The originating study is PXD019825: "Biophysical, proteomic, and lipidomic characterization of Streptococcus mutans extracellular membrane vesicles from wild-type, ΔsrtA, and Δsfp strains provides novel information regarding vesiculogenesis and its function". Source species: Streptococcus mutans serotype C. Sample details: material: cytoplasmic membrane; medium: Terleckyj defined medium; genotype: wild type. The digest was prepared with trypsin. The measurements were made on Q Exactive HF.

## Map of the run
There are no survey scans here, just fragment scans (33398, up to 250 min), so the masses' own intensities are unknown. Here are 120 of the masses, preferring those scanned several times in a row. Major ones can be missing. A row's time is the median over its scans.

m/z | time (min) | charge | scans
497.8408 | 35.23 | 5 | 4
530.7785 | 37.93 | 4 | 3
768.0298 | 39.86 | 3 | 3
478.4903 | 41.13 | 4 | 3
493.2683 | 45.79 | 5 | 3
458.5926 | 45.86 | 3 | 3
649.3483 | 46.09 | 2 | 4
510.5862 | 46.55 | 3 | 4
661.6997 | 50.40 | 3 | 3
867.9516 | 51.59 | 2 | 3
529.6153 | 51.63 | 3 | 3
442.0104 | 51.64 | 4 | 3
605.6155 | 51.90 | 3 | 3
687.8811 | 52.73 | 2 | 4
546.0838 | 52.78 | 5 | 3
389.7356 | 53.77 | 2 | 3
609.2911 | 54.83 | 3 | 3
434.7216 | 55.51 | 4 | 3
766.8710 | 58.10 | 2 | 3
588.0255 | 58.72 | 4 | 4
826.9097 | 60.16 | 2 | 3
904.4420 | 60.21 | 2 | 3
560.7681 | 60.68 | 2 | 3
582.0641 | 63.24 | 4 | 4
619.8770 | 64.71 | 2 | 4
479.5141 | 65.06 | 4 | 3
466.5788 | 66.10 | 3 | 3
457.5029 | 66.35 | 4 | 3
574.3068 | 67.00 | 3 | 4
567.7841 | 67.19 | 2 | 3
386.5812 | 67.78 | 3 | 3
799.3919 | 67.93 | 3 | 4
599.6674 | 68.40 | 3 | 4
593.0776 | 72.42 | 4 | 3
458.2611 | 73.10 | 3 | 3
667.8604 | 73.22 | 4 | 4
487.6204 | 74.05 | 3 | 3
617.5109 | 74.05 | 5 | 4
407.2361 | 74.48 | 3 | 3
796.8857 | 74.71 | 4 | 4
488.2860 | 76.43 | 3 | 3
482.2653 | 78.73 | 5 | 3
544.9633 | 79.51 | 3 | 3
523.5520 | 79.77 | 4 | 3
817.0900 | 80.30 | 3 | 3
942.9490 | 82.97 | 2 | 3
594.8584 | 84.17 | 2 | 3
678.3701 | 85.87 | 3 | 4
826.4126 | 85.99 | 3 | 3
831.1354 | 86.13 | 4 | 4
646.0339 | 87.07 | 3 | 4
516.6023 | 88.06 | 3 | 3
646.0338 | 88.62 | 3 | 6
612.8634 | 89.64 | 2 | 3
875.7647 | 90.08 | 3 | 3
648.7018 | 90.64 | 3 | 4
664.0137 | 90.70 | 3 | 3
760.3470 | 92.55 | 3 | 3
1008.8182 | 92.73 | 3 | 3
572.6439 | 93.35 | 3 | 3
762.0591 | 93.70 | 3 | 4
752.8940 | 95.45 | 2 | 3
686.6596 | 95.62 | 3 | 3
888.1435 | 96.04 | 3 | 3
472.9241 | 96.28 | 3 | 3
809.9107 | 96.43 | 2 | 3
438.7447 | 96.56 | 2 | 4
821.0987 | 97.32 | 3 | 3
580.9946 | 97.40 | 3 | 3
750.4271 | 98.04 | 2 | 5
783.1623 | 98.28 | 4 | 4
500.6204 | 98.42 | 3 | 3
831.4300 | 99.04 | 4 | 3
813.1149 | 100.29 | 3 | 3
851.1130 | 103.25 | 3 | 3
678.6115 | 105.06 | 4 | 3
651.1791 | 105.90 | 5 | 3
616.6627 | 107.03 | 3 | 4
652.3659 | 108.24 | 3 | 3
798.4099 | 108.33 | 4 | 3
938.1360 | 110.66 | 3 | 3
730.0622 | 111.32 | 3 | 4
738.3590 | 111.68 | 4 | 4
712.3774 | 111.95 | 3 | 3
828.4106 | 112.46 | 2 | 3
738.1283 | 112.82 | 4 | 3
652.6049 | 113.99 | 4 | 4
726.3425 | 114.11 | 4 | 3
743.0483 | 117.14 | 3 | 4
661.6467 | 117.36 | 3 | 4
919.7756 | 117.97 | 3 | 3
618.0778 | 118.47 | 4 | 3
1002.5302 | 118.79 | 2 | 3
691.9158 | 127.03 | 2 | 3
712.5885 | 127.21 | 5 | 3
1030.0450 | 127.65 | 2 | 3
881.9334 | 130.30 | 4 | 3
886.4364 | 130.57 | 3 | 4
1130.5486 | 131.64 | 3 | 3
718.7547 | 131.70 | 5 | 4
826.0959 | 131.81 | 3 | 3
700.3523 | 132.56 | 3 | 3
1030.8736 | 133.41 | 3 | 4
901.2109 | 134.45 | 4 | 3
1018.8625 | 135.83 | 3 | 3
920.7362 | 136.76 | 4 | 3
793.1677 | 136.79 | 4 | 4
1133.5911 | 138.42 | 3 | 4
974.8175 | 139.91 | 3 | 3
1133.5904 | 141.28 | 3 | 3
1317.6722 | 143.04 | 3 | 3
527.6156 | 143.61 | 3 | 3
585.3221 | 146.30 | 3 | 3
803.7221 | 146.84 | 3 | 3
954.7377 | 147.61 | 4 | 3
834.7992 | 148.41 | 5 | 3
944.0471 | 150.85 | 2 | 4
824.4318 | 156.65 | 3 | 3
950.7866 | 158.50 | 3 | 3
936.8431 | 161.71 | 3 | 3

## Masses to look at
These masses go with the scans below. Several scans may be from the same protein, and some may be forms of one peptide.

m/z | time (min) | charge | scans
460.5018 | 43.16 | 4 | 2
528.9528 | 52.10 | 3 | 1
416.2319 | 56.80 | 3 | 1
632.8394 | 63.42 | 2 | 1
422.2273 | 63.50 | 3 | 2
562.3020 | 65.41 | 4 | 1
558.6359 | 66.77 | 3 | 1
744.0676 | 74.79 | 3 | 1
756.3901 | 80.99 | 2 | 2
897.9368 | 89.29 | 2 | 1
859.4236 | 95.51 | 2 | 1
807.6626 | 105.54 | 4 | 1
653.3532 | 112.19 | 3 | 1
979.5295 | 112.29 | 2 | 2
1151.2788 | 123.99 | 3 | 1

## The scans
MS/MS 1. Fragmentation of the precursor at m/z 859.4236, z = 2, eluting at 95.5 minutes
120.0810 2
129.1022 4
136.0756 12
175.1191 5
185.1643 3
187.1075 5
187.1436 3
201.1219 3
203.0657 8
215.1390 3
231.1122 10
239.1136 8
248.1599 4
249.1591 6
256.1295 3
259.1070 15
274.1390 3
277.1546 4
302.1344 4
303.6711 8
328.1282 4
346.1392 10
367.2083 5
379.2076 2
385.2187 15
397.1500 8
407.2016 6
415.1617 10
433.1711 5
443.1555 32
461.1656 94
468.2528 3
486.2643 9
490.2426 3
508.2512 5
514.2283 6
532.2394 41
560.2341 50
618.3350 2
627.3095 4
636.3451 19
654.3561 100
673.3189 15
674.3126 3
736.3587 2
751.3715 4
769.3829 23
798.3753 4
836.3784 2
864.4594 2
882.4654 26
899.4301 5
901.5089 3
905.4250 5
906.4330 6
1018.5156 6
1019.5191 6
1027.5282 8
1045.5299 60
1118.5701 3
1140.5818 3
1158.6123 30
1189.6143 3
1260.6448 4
Ion assignments:
248.16	y2
385.22	y3
486.26	y4
654.36	y6
769.38	y7
882.47	y8
1045.53	y9
1158.61	y10
259.11	b2
346.14	b3
461.17	b4
560.23	b5
673.32	b6
836.38	b7
129.10	y1-H2O
367.21	y3-H2O
468.25	y4-H2O
636.35	y6-H2O
751.37	y7-H2O
864.46	y8-H2O
1027.53	y9-H2O
328.13	b3-H2O
443.16	b4-H2O
231.11	a2
433.17	a4
532.24	a5
203.07	int. SD
239.11	int. TH
249.16	int. IY-CO
277.15	int. IY
302.13	int. SDV
407.20	int. PATH
508.25	int. PATHT
120.08	Imm-F
136.08	Imm-Y
Best candidate: [Gln->pyro-Glu]-QFSDVIYLDPATHTK
Match confidence: confident, 99%
From: Branched-chain-amino-acid aminotransferase (IGS65_002285, A0AAX1K3V3)

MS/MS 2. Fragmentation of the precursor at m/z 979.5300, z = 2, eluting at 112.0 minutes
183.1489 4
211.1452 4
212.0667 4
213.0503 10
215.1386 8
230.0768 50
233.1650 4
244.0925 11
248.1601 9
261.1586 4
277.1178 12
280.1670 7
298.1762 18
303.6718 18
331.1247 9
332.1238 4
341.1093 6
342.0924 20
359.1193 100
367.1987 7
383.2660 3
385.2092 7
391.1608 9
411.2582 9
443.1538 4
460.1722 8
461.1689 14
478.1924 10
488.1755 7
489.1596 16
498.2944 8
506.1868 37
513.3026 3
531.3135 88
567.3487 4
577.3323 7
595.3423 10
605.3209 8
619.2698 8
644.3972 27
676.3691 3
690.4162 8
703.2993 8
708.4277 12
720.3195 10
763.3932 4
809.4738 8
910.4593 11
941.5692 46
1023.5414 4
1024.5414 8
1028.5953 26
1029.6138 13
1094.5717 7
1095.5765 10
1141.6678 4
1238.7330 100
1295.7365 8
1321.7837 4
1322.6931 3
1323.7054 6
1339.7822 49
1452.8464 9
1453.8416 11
Ion assignments:
248.16	y2
531.31	y5
644.40	y6
941.57	y9
1028.60	y10
1238.73	y12
1339.78	y13
230.08	b2
359.12	b3
506.19	b4
619.27	b5
720.32	b6
513.30	y5-H2O
212.07	b2-H2O
213.05	b2-NH3
341.11	b3-H2O
342.09	b3-NH3
488.18	b4-H2O
489.16	b4-NH3
703.30	b6-NH3
331.12	a3
478.19	a4
183.15	int. PL-CO
211.15	int. PL
215.14	int. IT
233.17	int. FI-CO
244.09	int. NE
261.16	int. FI
277.12	int. EF
280.17	int. PLS-H2O
298.18	int. PLS
385.21	int. LSPS
391.16	int. NEF
411.26	int. PSIL
595.34	int. PLSPSI
Best candidate: DNEFITPLSPSILPSVTK
Match confidence: confident, 99%
From: Branched-chain-amino-acid aminotransferase (IGS65_002285, A0AAX1K3V3)
Probable second peptide in the scan: DSFEGVDIALFSAGGSVSAK, 2+, precursor 978.98. Ions: y7 605.32, y9 763.39, y10 910.46, y11 1023.54, y14 1322.69

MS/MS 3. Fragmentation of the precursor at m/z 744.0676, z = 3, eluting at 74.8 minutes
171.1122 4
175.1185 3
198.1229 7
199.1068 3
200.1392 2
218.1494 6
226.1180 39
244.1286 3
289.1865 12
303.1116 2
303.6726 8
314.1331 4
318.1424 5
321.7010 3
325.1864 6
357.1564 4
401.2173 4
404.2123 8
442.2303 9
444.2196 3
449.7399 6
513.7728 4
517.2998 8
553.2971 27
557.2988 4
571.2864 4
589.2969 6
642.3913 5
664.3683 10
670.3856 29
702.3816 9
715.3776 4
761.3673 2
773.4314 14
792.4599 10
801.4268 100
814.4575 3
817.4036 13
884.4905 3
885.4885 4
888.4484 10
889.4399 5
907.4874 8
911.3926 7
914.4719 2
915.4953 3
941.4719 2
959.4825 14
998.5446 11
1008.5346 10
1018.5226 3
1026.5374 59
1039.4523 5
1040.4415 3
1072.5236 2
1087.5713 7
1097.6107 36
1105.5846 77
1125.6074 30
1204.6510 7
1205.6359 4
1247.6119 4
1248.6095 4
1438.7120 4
Ion assignments:
218.15	y2
289.19	y3
404.21	y4
517.30	y5
664.37	y6
792.46	y7
907.49	y8
1008.53	y9
1105.58	y10
553.30	y10++
1204.65	y11
444.22	b4
557.30	b5
670.39	b6
801.43	b7
401.22	b7++
449.74	b8++
1026.54	b9
513.77	b9++
1125.61	b10
200.14	y2-H2O
1087.57	y10-H2O
1205.64	b11-NH3
642.39	a6
773.43	a7
998.54	a9
1097.61	a10
171.11	int. PT-CO
198.12	int. PQ-CO
199.11	int. PT
226.12	int. PQ
244.13	int. DK
314.13	int. PTD
325.19	int. PQV
357.16	int. MPQ
442.23	int. PTDK
589.30	int. PTDKF
702.38	int. PTDKFI
Best candidate: TADRLLMPQVPTDKFIDAAK
Match confidence: confident, 99%
From: Branched-chain-amino-acid aminotransferase (IGS65_002285, A0AAX1K3V3)

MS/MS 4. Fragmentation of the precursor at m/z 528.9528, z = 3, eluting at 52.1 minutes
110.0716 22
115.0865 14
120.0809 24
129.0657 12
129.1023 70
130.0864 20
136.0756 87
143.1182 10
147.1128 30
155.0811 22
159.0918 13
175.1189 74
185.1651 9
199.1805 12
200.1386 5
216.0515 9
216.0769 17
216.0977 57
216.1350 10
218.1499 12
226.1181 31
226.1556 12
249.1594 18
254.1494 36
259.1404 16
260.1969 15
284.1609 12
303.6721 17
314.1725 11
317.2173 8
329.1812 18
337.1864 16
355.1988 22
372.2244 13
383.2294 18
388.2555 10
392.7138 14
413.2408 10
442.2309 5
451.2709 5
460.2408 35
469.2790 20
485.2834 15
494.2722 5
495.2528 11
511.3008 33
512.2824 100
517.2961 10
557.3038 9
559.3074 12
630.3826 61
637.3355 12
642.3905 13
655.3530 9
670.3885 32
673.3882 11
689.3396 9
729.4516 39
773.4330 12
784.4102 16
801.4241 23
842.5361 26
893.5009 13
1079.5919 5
Compared with scan 3, this peptide measures about 645.34 Da lighter. Recurring here: that scan's b5, b6 and b7. Moved by the same mass: scan 3's y7 to 147.11 (y1 here), y10 to 460.24 (y4 here), y11 to 559.31 (y5 here).
Ion assignments:
147.11	y1
460.24	y4
559.31	y5
392.71	y7++
557.30	b5
670.39	b6
801.42	b7
129.10	y1-H2O
130.09	y1-NH3
442.23	y4-H2O
155.08	b2-H2O
642.39	a6
773.43	a7
Best candidate: TADRLLMPQVPTDK
Match confidence: fairly confident, 90%
From: Branched-chain-amino-acid aminotransferase (IGS65_002285, A0AAX1K3V3)

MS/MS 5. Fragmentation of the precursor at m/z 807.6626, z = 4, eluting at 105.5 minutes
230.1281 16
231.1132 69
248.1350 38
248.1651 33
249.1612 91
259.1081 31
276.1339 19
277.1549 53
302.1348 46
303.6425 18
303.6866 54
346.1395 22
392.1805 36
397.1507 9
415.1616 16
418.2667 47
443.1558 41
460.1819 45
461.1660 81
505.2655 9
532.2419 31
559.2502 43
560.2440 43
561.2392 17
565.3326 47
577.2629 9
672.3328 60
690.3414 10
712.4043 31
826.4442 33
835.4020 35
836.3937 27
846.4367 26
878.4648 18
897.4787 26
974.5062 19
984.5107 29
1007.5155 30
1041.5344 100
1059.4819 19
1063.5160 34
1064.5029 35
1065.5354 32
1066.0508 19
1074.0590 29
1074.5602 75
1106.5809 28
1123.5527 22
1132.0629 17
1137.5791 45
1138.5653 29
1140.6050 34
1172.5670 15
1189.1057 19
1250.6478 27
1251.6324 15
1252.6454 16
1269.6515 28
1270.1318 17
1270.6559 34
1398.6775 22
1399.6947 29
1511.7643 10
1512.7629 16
Ion assignments:
248.17	y2
418.27	y4
565.33	y5
712.40	y6
826.44	y7
897.48	y8
984.51	y9
1041.53	y10
1140.61	y11
1269.65	y12
1398.68	y13
1511.76	y14
1074.06	y20++
276.13	b2
577.26	b5
690.34	b6
1251.63	y12-H2O
1065.54	y20-NH3++
259.11	b2-NH3
346.14	b3-NH3
460.18	b4-H2O
461.17	b4-NH3
559.25	b5-H2O
560.24	b5-NH3
672.33	b6-H2O
835.40	b7-H2O
836.39	b7-NH3
1063.52	b9-H2O
1064.50	b9-NH3
248.14	a2
249.16	int. IY-CO
277.15	int. IY
302.13	int. SDV
392.18	int. YLD
505.27	int. IYLD
1252.65	y12-H2O isotope
1270.66	y12 isotope
1512.76	y14 isotope
Best candidate: QFSDVIYLDPATHTKIEEVGSANFFGITK
Match confidence: confident, 99%
From: Branched-chain-amino-acid aminotransferase (IGS65_002285, A0AAX1K3V3)

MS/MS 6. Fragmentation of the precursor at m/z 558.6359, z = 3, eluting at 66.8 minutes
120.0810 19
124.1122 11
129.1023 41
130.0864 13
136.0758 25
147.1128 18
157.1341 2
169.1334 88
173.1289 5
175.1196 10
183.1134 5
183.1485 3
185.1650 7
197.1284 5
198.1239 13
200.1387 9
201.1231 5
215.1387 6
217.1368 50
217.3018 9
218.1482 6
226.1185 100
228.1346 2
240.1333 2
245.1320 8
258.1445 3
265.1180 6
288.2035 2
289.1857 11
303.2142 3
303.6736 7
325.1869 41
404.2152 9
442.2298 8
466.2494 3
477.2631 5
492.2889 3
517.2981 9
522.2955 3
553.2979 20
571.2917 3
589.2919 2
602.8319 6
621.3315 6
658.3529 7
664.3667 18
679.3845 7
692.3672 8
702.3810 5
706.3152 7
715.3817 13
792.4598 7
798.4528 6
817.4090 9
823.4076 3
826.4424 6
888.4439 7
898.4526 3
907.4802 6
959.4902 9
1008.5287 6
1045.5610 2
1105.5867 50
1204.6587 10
Relative to scan 3, this peptide measures about 556.30 Da lighter. Shared peaks include that scan's y5, y6, y7, y8, y9, y10, y10++ and y11. Shifted by that mass: scan 3's b7 to 245.13 (b2 here).
Ion assignments:
147.11	y1
218.15	y2
289.19	y3
404.22	y4
517.30	y5
664.37	y6
792.46	y7
907.48	y8
1008.53	y9
1105.59	y10
553.30	y10++
1204.66	y11
602.83	y11++
715.38	y13++
477.26	y13+++
245.13	b2
129.10	y1-H2O
130.09	y1-NH3
200.14	y2-H2O
201.12	y2-NH3
658.35	y12-NH3++
217.14	a2
325.19	int. PQV
442.23	int. PTDK
702.38	int. PTDKFI
120.08	Imm-F
Best candidate: LMPQVPTDKFIDAAK
Match confidence: confident, 99%
From: Branched-chain-amino-acid aminotransferase (IGS65_002285, A0AAX1K3V3)

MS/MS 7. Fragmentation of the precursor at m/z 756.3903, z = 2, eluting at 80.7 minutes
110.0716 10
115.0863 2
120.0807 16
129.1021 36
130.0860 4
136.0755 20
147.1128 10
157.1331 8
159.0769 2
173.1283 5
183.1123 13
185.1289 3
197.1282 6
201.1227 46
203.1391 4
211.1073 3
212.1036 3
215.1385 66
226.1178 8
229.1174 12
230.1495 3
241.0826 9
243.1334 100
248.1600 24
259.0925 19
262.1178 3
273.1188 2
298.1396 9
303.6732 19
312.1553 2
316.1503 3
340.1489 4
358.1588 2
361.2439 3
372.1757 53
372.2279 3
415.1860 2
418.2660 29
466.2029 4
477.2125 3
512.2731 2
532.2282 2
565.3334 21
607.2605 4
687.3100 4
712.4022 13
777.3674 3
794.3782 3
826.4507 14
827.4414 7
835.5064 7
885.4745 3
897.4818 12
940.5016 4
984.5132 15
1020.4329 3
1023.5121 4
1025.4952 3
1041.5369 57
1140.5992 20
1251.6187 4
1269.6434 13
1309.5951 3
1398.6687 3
Compared with scan 5, the neutral mass is about 1715.86 Da lighter. Shared peaks include that scan's y5, y6, y7, y8, y9, y10, y11 and y12.
Ion assignments:
147.11	y1
248.16	y2
361.24	y3
418.27	y4
565.33	y5
712.40	y6
826.45	y7
897.48	y8
984.51	y9
1041.54	y10
1140.60	y11
1269.64	y12
243.13	b2
372.18	b3
129.10	y1-H2O
130.09	y1-NH3
230.15	y2-H2O
215.14	a2
159.08	int. SA
201.12	int. EV-CO
211.11	int. EV-H2O
229.12	int. EV
241.08	int. EE-H2O
259.09	int. EE
262.12	int. NF
273.12	int. SAN
340.15	int. EEV-H2O
358.16	int. EEV
120.08	Imm-F
Best candidate: IEEVGSANFFGITK
Match confidence: confident, 99%
From: Branched-chain-amino-acid aminotransferase (IGS65_002285, A0AAX1K3V3)

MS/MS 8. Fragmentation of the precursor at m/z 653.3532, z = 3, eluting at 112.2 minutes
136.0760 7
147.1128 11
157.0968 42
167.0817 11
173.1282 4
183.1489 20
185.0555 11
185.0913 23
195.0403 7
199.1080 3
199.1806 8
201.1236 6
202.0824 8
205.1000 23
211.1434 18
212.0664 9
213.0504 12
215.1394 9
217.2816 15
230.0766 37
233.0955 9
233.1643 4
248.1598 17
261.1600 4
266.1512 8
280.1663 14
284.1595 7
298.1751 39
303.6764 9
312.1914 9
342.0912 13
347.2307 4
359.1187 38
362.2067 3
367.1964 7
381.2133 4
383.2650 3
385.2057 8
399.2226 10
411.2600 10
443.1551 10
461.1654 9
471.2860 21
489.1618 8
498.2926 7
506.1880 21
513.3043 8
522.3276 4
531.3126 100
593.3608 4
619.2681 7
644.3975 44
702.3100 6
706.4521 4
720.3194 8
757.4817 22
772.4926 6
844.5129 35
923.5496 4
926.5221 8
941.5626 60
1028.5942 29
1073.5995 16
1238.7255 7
The same neutral mass as scan 2, in a different charge state and at about the same time. Recurring here: scan 2's b5, b6, y2, y5, y6, y9, y10 and y12.
Ion assignments:
147.11	y1
248.16	y2
347.23	y3
531.31	y5
644.40	y6
757.48	y7
844.51	y8
941.56	y9
471.29	y9++
1028.59	y10
1238.73	y12
230.08	b2
359.12	b3
506.19	b4
619.27	b5
720.32	b6
513.30	y5-H2O
923.55	y9-H2O
212.07	b2-H2O
213.05	b2-NH3
342.09	b3-NH3
489.16	b4-NH3
702.31	b6-H2O
202.08	a2
157.10	int. SP-CO
167.08	int. SP-H2O
173.13	int. LS-CO
183.15	int. PL-CO
185.09	int. SP
199.11	int. TP
201.12	int. LS
211.14	int. PL
215.14	int. IT
233.16	int. FI-CO
261.16	int. FI
266.15	int. PSV-H2O
280.17	int. PLS-H2O
284.16	int. PSV
298.18	int. PLS
312.19	int. ITP
362.21	int. FIT
385.21	int. LSPS
399.22	int. TPLS
411.26	int. PSIL
Best candidate: DNEFITPLSPSILPSVTK
Match confidence: confident, 99%
From: Branched-chain-amino-acid aminotransferase (IGS65_002285, A0AAX1K3V3)

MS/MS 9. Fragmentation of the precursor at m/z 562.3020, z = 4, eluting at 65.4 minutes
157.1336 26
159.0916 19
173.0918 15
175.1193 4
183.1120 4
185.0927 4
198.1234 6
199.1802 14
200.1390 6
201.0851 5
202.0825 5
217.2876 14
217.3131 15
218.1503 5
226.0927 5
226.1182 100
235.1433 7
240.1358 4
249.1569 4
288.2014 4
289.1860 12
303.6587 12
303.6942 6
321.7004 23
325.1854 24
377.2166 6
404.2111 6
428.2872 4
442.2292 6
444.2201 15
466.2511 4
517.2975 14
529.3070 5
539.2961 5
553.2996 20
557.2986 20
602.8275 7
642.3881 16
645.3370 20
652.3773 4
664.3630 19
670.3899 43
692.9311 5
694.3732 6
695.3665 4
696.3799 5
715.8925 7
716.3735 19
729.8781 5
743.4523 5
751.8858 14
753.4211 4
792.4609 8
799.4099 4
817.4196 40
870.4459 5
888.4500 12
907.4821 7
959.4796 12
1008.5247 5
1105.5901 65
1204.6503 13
Relative to scan 3, this peptide measures about 16.00 Da heavier. Shared peaks include scan 3's y5, y6, y7, y8, y9, y10, y10++ and y11. Moved by the same mass: scan 3's b7 to 817.42.
Ion assignments:
218.15	y2
289.19	y3
404.21	y4
517.30	y5
664.36	y6
792.46	y7
907.48	y8
1008.52	y9
1105.59	y10
553.30	y10++
1204.65	y11
602.83	y11++
173.09	b2
444.22	b4
557.30	b5
670.39	b6
817.42	b7
200.14	y2-H2O
539.30	b5-H2O
652.38	b6-H2O
753.42	b7-CH4SO
799.41	b7-H2O
529.31	a5
642.39	a6
198.12	int. PQ-CO
226.12	int. PQ
325.19	int. PQV
442.23	int. PTDK
Best candidate: TADRLLM[Oxidation]PQVPTDKFIDAAK
Match confidence: confident, 99%
From: Branched-chain-amino-acid aminotransferase (IGS65_002285, A0AAX1K3V3)

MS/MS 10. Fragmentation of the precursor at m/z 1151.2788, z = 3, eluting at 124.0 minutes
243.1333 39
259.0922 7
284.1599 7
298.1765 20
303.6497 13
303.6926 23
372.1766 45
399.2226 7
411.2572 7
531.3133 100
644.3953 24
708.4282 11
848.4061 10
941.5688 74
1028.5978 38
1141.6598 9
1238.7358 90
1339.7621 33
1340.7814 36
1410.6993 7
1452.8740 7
Ion assignments:
531.31	y5
644.40	y6
941.57	y9
1028.60	y10
1238.74	y12
1452.87	y14
243.13	b2
372.18	b3
259.09	int. EE
284.16	int. PSV
298.18	int. PLS
399.22	int. TPLS
411.26	int. PSIL
Best candidate: IEEVGSANFFGITKDNEFITPLSPSILPSVTK isolated at M+1
Match confidence: leaning, 80%
From: Branched-chain-amino-acid aminotransferase (IGS65_002285, A0AAX1K3V3), if the peptide is right

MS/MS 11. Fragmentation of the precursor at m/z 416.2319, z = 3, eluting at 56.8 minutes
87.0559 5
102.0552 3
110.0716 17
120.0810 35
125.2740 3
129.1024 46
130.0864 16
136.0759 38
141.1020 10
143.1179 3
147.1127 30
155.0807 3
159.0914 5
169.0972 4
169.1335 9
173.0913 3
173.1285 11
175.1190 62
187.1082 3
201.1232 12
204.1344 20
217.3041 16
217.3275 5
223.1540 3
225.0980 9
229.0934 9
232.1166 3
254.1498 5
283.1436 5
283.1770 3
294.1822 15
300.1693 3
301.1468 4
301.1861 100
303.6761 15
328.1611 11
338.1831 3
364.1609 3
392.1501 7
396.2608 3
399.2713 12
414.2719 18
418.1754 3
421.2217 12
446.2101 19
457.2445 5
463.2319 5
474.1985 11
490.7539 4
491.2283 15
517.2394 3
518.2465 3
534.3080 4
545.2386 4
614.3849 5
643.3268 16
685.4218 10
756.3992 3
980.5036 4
Ion assignments:
147.11	y1
204.13	y2
301.19	y3
414.27	y4
614.38	y6
685.42	y7
328.16	b4
491.23	b5
130.09	y1-NH3
187.11	y2-NH3
283.18	y3-H2O
396.26	y4-H2O
474.20	b5-NH3
545.24	b6-NH3
129.10	a2
463.23	a5
155.08	int. PG
173.13	int. SL-CO
201.12	int. SL
229.09	int. GGN
87.06	Imm-N
136.08	Imm-Y
Best candidate: VGGNYAASLLPGK
Match confidence: confident, 99%
From: Branched-chain-amino-acid aminotransferase (IGS65_002285, A0AAX1K3V3)

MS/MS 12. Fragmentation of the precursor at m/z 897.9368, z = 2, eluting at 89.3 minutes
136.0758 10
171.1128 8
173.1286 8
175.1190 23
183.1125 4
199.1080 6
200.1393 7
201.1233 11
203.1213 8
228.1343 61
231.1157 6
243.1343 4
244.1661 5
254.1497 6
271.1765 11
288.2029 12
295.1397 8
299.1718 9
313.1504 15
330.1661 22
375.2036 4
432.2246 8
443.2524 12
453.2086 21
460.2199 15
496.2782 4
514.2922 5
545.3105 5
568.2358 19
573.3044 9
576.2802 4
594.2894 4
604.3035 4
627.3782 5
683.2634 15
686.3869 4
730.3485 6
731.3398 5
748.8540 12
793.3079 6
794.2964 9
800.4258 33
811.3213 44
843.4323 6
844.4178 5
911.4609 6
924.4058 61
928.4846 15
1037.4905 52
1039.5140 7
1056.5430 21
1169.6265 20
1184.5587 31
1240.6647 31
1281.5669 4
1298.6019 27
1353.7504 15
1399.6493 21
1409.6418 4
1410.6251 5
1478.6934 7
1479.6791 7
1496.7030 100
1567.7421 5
Ion assignments:
175.12	y1
453.21	y3
568.24	y4
683.26	y5
811.32	y6
924.41	y7
1037.49	y8
1184.56	y9
1298.60	y10
1399.65	y11
1496.70	y12
748.85	y12++
1567.74	y13
228.13	b3
299.17	b4
793.31	y6-H2O
794.30	y6-NH3
1281.57	y10-NH3
1478.69	y12-H2O
1479.68	y12-NH3
594.29	b7-NH3
200.14	a3
271.18	a4
171.11	int. GL
199.11	int. PT
295.14	int. PTN-H2O
313.15	int. PTN
375.20	int. NFL
460.22	int. PTNF
573.30	int. PTNFL
686.39	int. PTNFLI
136.08	Imm-Y
Best candidate: GGLAPTNFLIQDDYDR
Match confidence: confident, 99%
From: Branched-chain-amino-acid aminotransferase (IGS65_002285, A0AAX1K3V3)
Probable second peptide in the scan: SLEIIALQQPVSNDLR, 2+, precursor 898.50. Ions: b2 201.12, y2 288.20, b3 330.17, b4 443.25, y5 604.30, y7 800.43, y8 928.48, y9 1056.54, y10 1169.63, y11 1240.66, y12 1353.75

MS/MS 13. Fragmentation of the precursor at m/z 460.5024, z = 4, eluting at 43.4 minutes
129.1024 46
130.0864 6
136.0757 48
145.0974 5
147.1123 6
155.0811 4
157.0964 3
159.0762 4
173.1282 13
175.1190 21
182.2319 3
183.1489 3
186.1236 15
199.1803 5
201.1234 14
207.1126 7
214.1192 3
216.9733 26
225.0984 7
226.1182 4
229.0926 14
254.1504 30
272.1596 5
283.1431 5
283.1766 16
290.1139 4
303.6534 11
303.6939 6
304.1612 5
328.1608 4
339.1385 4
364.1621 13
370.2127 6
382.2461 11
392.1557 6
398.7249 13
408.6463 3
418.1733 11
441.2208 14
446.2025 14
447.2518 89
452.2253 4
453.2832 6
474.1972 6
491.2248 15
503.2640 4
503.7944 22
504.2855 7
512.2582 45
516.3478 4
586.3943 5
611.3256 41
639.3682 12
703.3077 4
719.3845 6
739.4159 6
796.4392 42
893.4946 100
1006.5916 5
Relative to scan 11, the neutral mass is about 592.31 Da heavier. Recurring here: scan 11's b4 and b5. Shifted by that mass: that scan's y1 to 739.42 (y6 here), y2 to 796.44 (y7 here), y3 to 893.49 (y8 here).
Ion assignments:
175.12	y1
304.16	y2
441.22	y3
512.26	y4
611.33	y5
739.42	y6
370.21	y6++
796.44	y7
398.72	y7++
893.49	y8
447.25	y8++
503.79	y9++
639.37	y12++
157.10	b2
214.12	b3
328.16	b4
491.22	b5
474.20	b5-NH3
703.31	b8-NH3
129.10	a2
186.12	a3
155.08	int. PG
159.08	int. AS
173.13	int. SL-CO
201.12	int. SL
229.09	int. GGN
254.15	int. ASL-H2O
272.16	int. ASL
283.18	int. PGK
382.25	int. PGKV
392.16	int. GGNY
453.28	int. PGKVA
136.08	Imm-Y
Best candidate: VGGNYAASLLPGKVAHER
Match confidence: confident, 99%
From: Branched-chain-amino-acid aminotransferase (IGS65_002285, A0AAX1K3V3)

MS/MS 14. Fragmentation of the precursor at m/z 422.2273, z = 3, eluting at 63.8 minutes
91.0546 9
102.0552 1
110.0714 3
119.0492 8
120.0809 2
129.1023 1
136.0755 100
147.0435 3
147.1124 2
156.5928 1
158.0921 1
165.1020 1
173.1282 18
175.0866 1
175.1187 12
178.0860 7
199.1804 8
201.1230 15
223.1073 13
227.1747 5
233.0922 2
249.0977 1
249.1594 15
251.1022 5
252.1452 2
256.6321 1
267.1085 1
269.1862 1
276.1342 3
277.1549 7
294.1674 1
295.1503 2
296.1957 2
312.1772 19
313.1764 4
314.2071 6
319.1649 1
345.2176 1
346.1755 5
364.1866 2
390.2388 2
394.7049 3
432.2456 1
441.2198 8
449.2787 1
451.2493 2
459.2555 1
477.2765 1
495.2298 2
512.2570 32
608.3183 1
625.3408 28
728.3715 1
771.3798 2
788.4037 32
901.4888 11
Ion assignments:
175.12	y1
312.18	y2
156.59	y2++
441.22	y3
512.26	y4
256.63	y4++
625.34	y5
313.18	y5++
788.40	y6
394.70	y6++
901.49	y7
451.25	y7++
251.10	b2
364.19	b3
158.09	y1-NH3
294.17	y2-H2O
295.15	y2-NH3
495.23	y4-NH3
608.32	y5-NH3
771.38	y6-NH3
233.09	b2-H2O
346.18	b3-H2O
459.26	b4-H2O
223.11	a2
173.13	int. SL-CO
199.18	int. LL-CO
201.12	int. SL
227.17	int. LL
249.10	int. EH-H2O
249.16	int. LY-CO
267.11	int. EH
277.15	int. LY
296.20	int. SLL-H2O
314.21	int. SLL
390.24	int. LLY
102.06	Imm-E
110.07	Imm-H
136.08	Imm-Y
Best candidate: YSLLYLAEHR
Match confidence: confident, 99%
From: Branched-chain-amino-acid aminotransferase (IGS65_002285, A0AAX1K3V3)

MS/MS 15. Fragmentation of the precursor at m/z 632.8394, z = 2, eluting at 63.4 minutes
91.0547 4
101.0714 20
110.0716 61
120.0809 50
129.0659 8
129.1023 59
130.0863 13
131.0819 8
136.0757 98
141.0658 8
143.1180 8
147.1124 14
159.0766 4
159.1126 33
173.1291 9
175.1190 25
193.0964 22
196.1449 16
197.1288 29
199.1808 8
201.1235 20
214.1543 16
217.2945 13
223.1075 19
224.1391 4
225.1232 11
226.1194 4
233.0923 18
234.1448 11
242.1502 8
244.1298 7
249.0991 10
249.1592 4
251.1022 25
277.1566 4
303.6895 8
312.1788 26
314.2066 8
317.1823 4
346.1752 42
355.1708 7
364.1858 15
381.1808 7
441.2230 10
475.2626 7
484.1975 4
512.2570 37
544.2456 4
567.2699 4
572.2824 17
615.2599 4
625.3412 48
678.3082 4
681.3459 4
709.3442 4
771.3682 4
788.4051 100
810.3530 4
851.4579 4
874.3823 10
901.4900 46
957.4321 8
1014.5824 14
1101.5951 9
Same neutral mass as scan 14, at another charge and at about the same time. The peaks in common include scan 14's b3, y1, y2, y3, y4, y5, y6 and y7.
Ion assignments:
175.12	y1
312.18	y2
441.22	y3
512.26	y4
625.34	y5
788.41	y6
901.49	y7
1014.58	y8
1101.60	y9
251.10	b2
364.19	b3
233.09	b2-H2O
346.18	b3-H2O
223.11	a2
173.13	int. SL-CO
201.12	int. SL
249.16	int. LY-CO
277.16	int. LY
314.21	int. SLL
110.07	Imm-H
136.08	Imm-Y
Best candidate: YSLLYLAEHR
Match confidence: confident, 99%
From: Branched-chain-amino-acid aminotransferase (IGS65_002285, A0AAX1K3V3)

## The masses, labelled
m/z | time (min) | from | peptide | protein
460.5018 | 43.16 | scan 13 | VGGNYAASLLPGKVAHER | Branched-chain-amino-acid aminotransferase (A0AAX1K3V3)
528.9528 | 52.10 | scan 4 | TADRLLMPQVPTDK | Branched-chain-amino-acid aminotransferase (A0AAX1K3V3)
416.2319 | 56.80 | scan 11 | VGGNYAASLLPGK | Branched-chain-amino-acid aminotransferase (A0AAX1K3V3)
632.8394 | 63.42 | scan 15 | YSLLYLAEHR | Branched-chain-amino-acid aminotransferase (A0AAX1K3V3)
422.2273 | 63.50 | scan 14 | YSLLYLAEHR | Branched-chain-amino-acid aminotransferase (A0AAX1K3V3)
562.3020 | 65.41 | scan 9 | TADRLLM[Oxidation]PQVPTDKFIDAAK | Branched-chain-amino-acid aminotransferase (A0AAX1K3V3)
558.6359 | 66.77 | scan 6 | LMPQVPTDKFIDAAK | Branched-chain-amino-acid aminotransferase (A0AAX1K3V3)
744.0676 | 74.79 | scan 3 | TADRLLMPQVPTDKFIDAAK | Branched-chain-amino-acid aminotransferase (A0AAX1K3V3)
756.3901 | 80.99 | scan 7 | IEEVGSANFFGITK | Branched-chain-amino-acid aminotransferase (A0AAX1K3V3)
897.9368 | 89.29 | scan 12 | GGLAPTNFLIQDDYDR | Branched-chain-amino-acid aminotransferase (A0AAX1K3V3)
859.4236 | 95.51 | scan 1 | [Gln->pyro-Glu]-QFSDVIYLDPATHTK | Branched-chain-amino-acid aminotransferase (A0AAX1K3V3)
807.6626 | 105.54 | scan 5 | QFSDVIYLDPATHTKIEEVGSANFFGITK | Branched-chain-amino-acid aminotransferase (A0AAX1K3V3)
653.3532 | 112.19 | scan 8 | DNEFITPLSPSILPSVTK | Branched-chain-amino-acid aminotransferase (A0AAX1K3V3)
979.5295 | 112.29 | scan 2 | DNEFITPLSPSILPSVTK | Branched-chain-amino-acid aminotransferase (A0AAX1K3V3)
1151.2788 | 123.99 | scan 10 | IEEVGSANFFGITKDNEFITPLSPSILPSVTK isolated at M+1 (uncertain) | Branched-chain-amino-acid aminotransferase (A0AAX1K3V3), if the peptide is right

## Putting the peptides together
- Scans 1, 2, 3, 4, 5, 6, 7, 8, 9, 11, 12, 13, 14 and 15: 11 peptides of Branched-chain-amino-acid aminotransferase (IGS65_002285, A0AAX1K3V3). These scans cover residues 85-104, 159-174 and 185-259 of its 341 residues. Scan 10 may belong here too.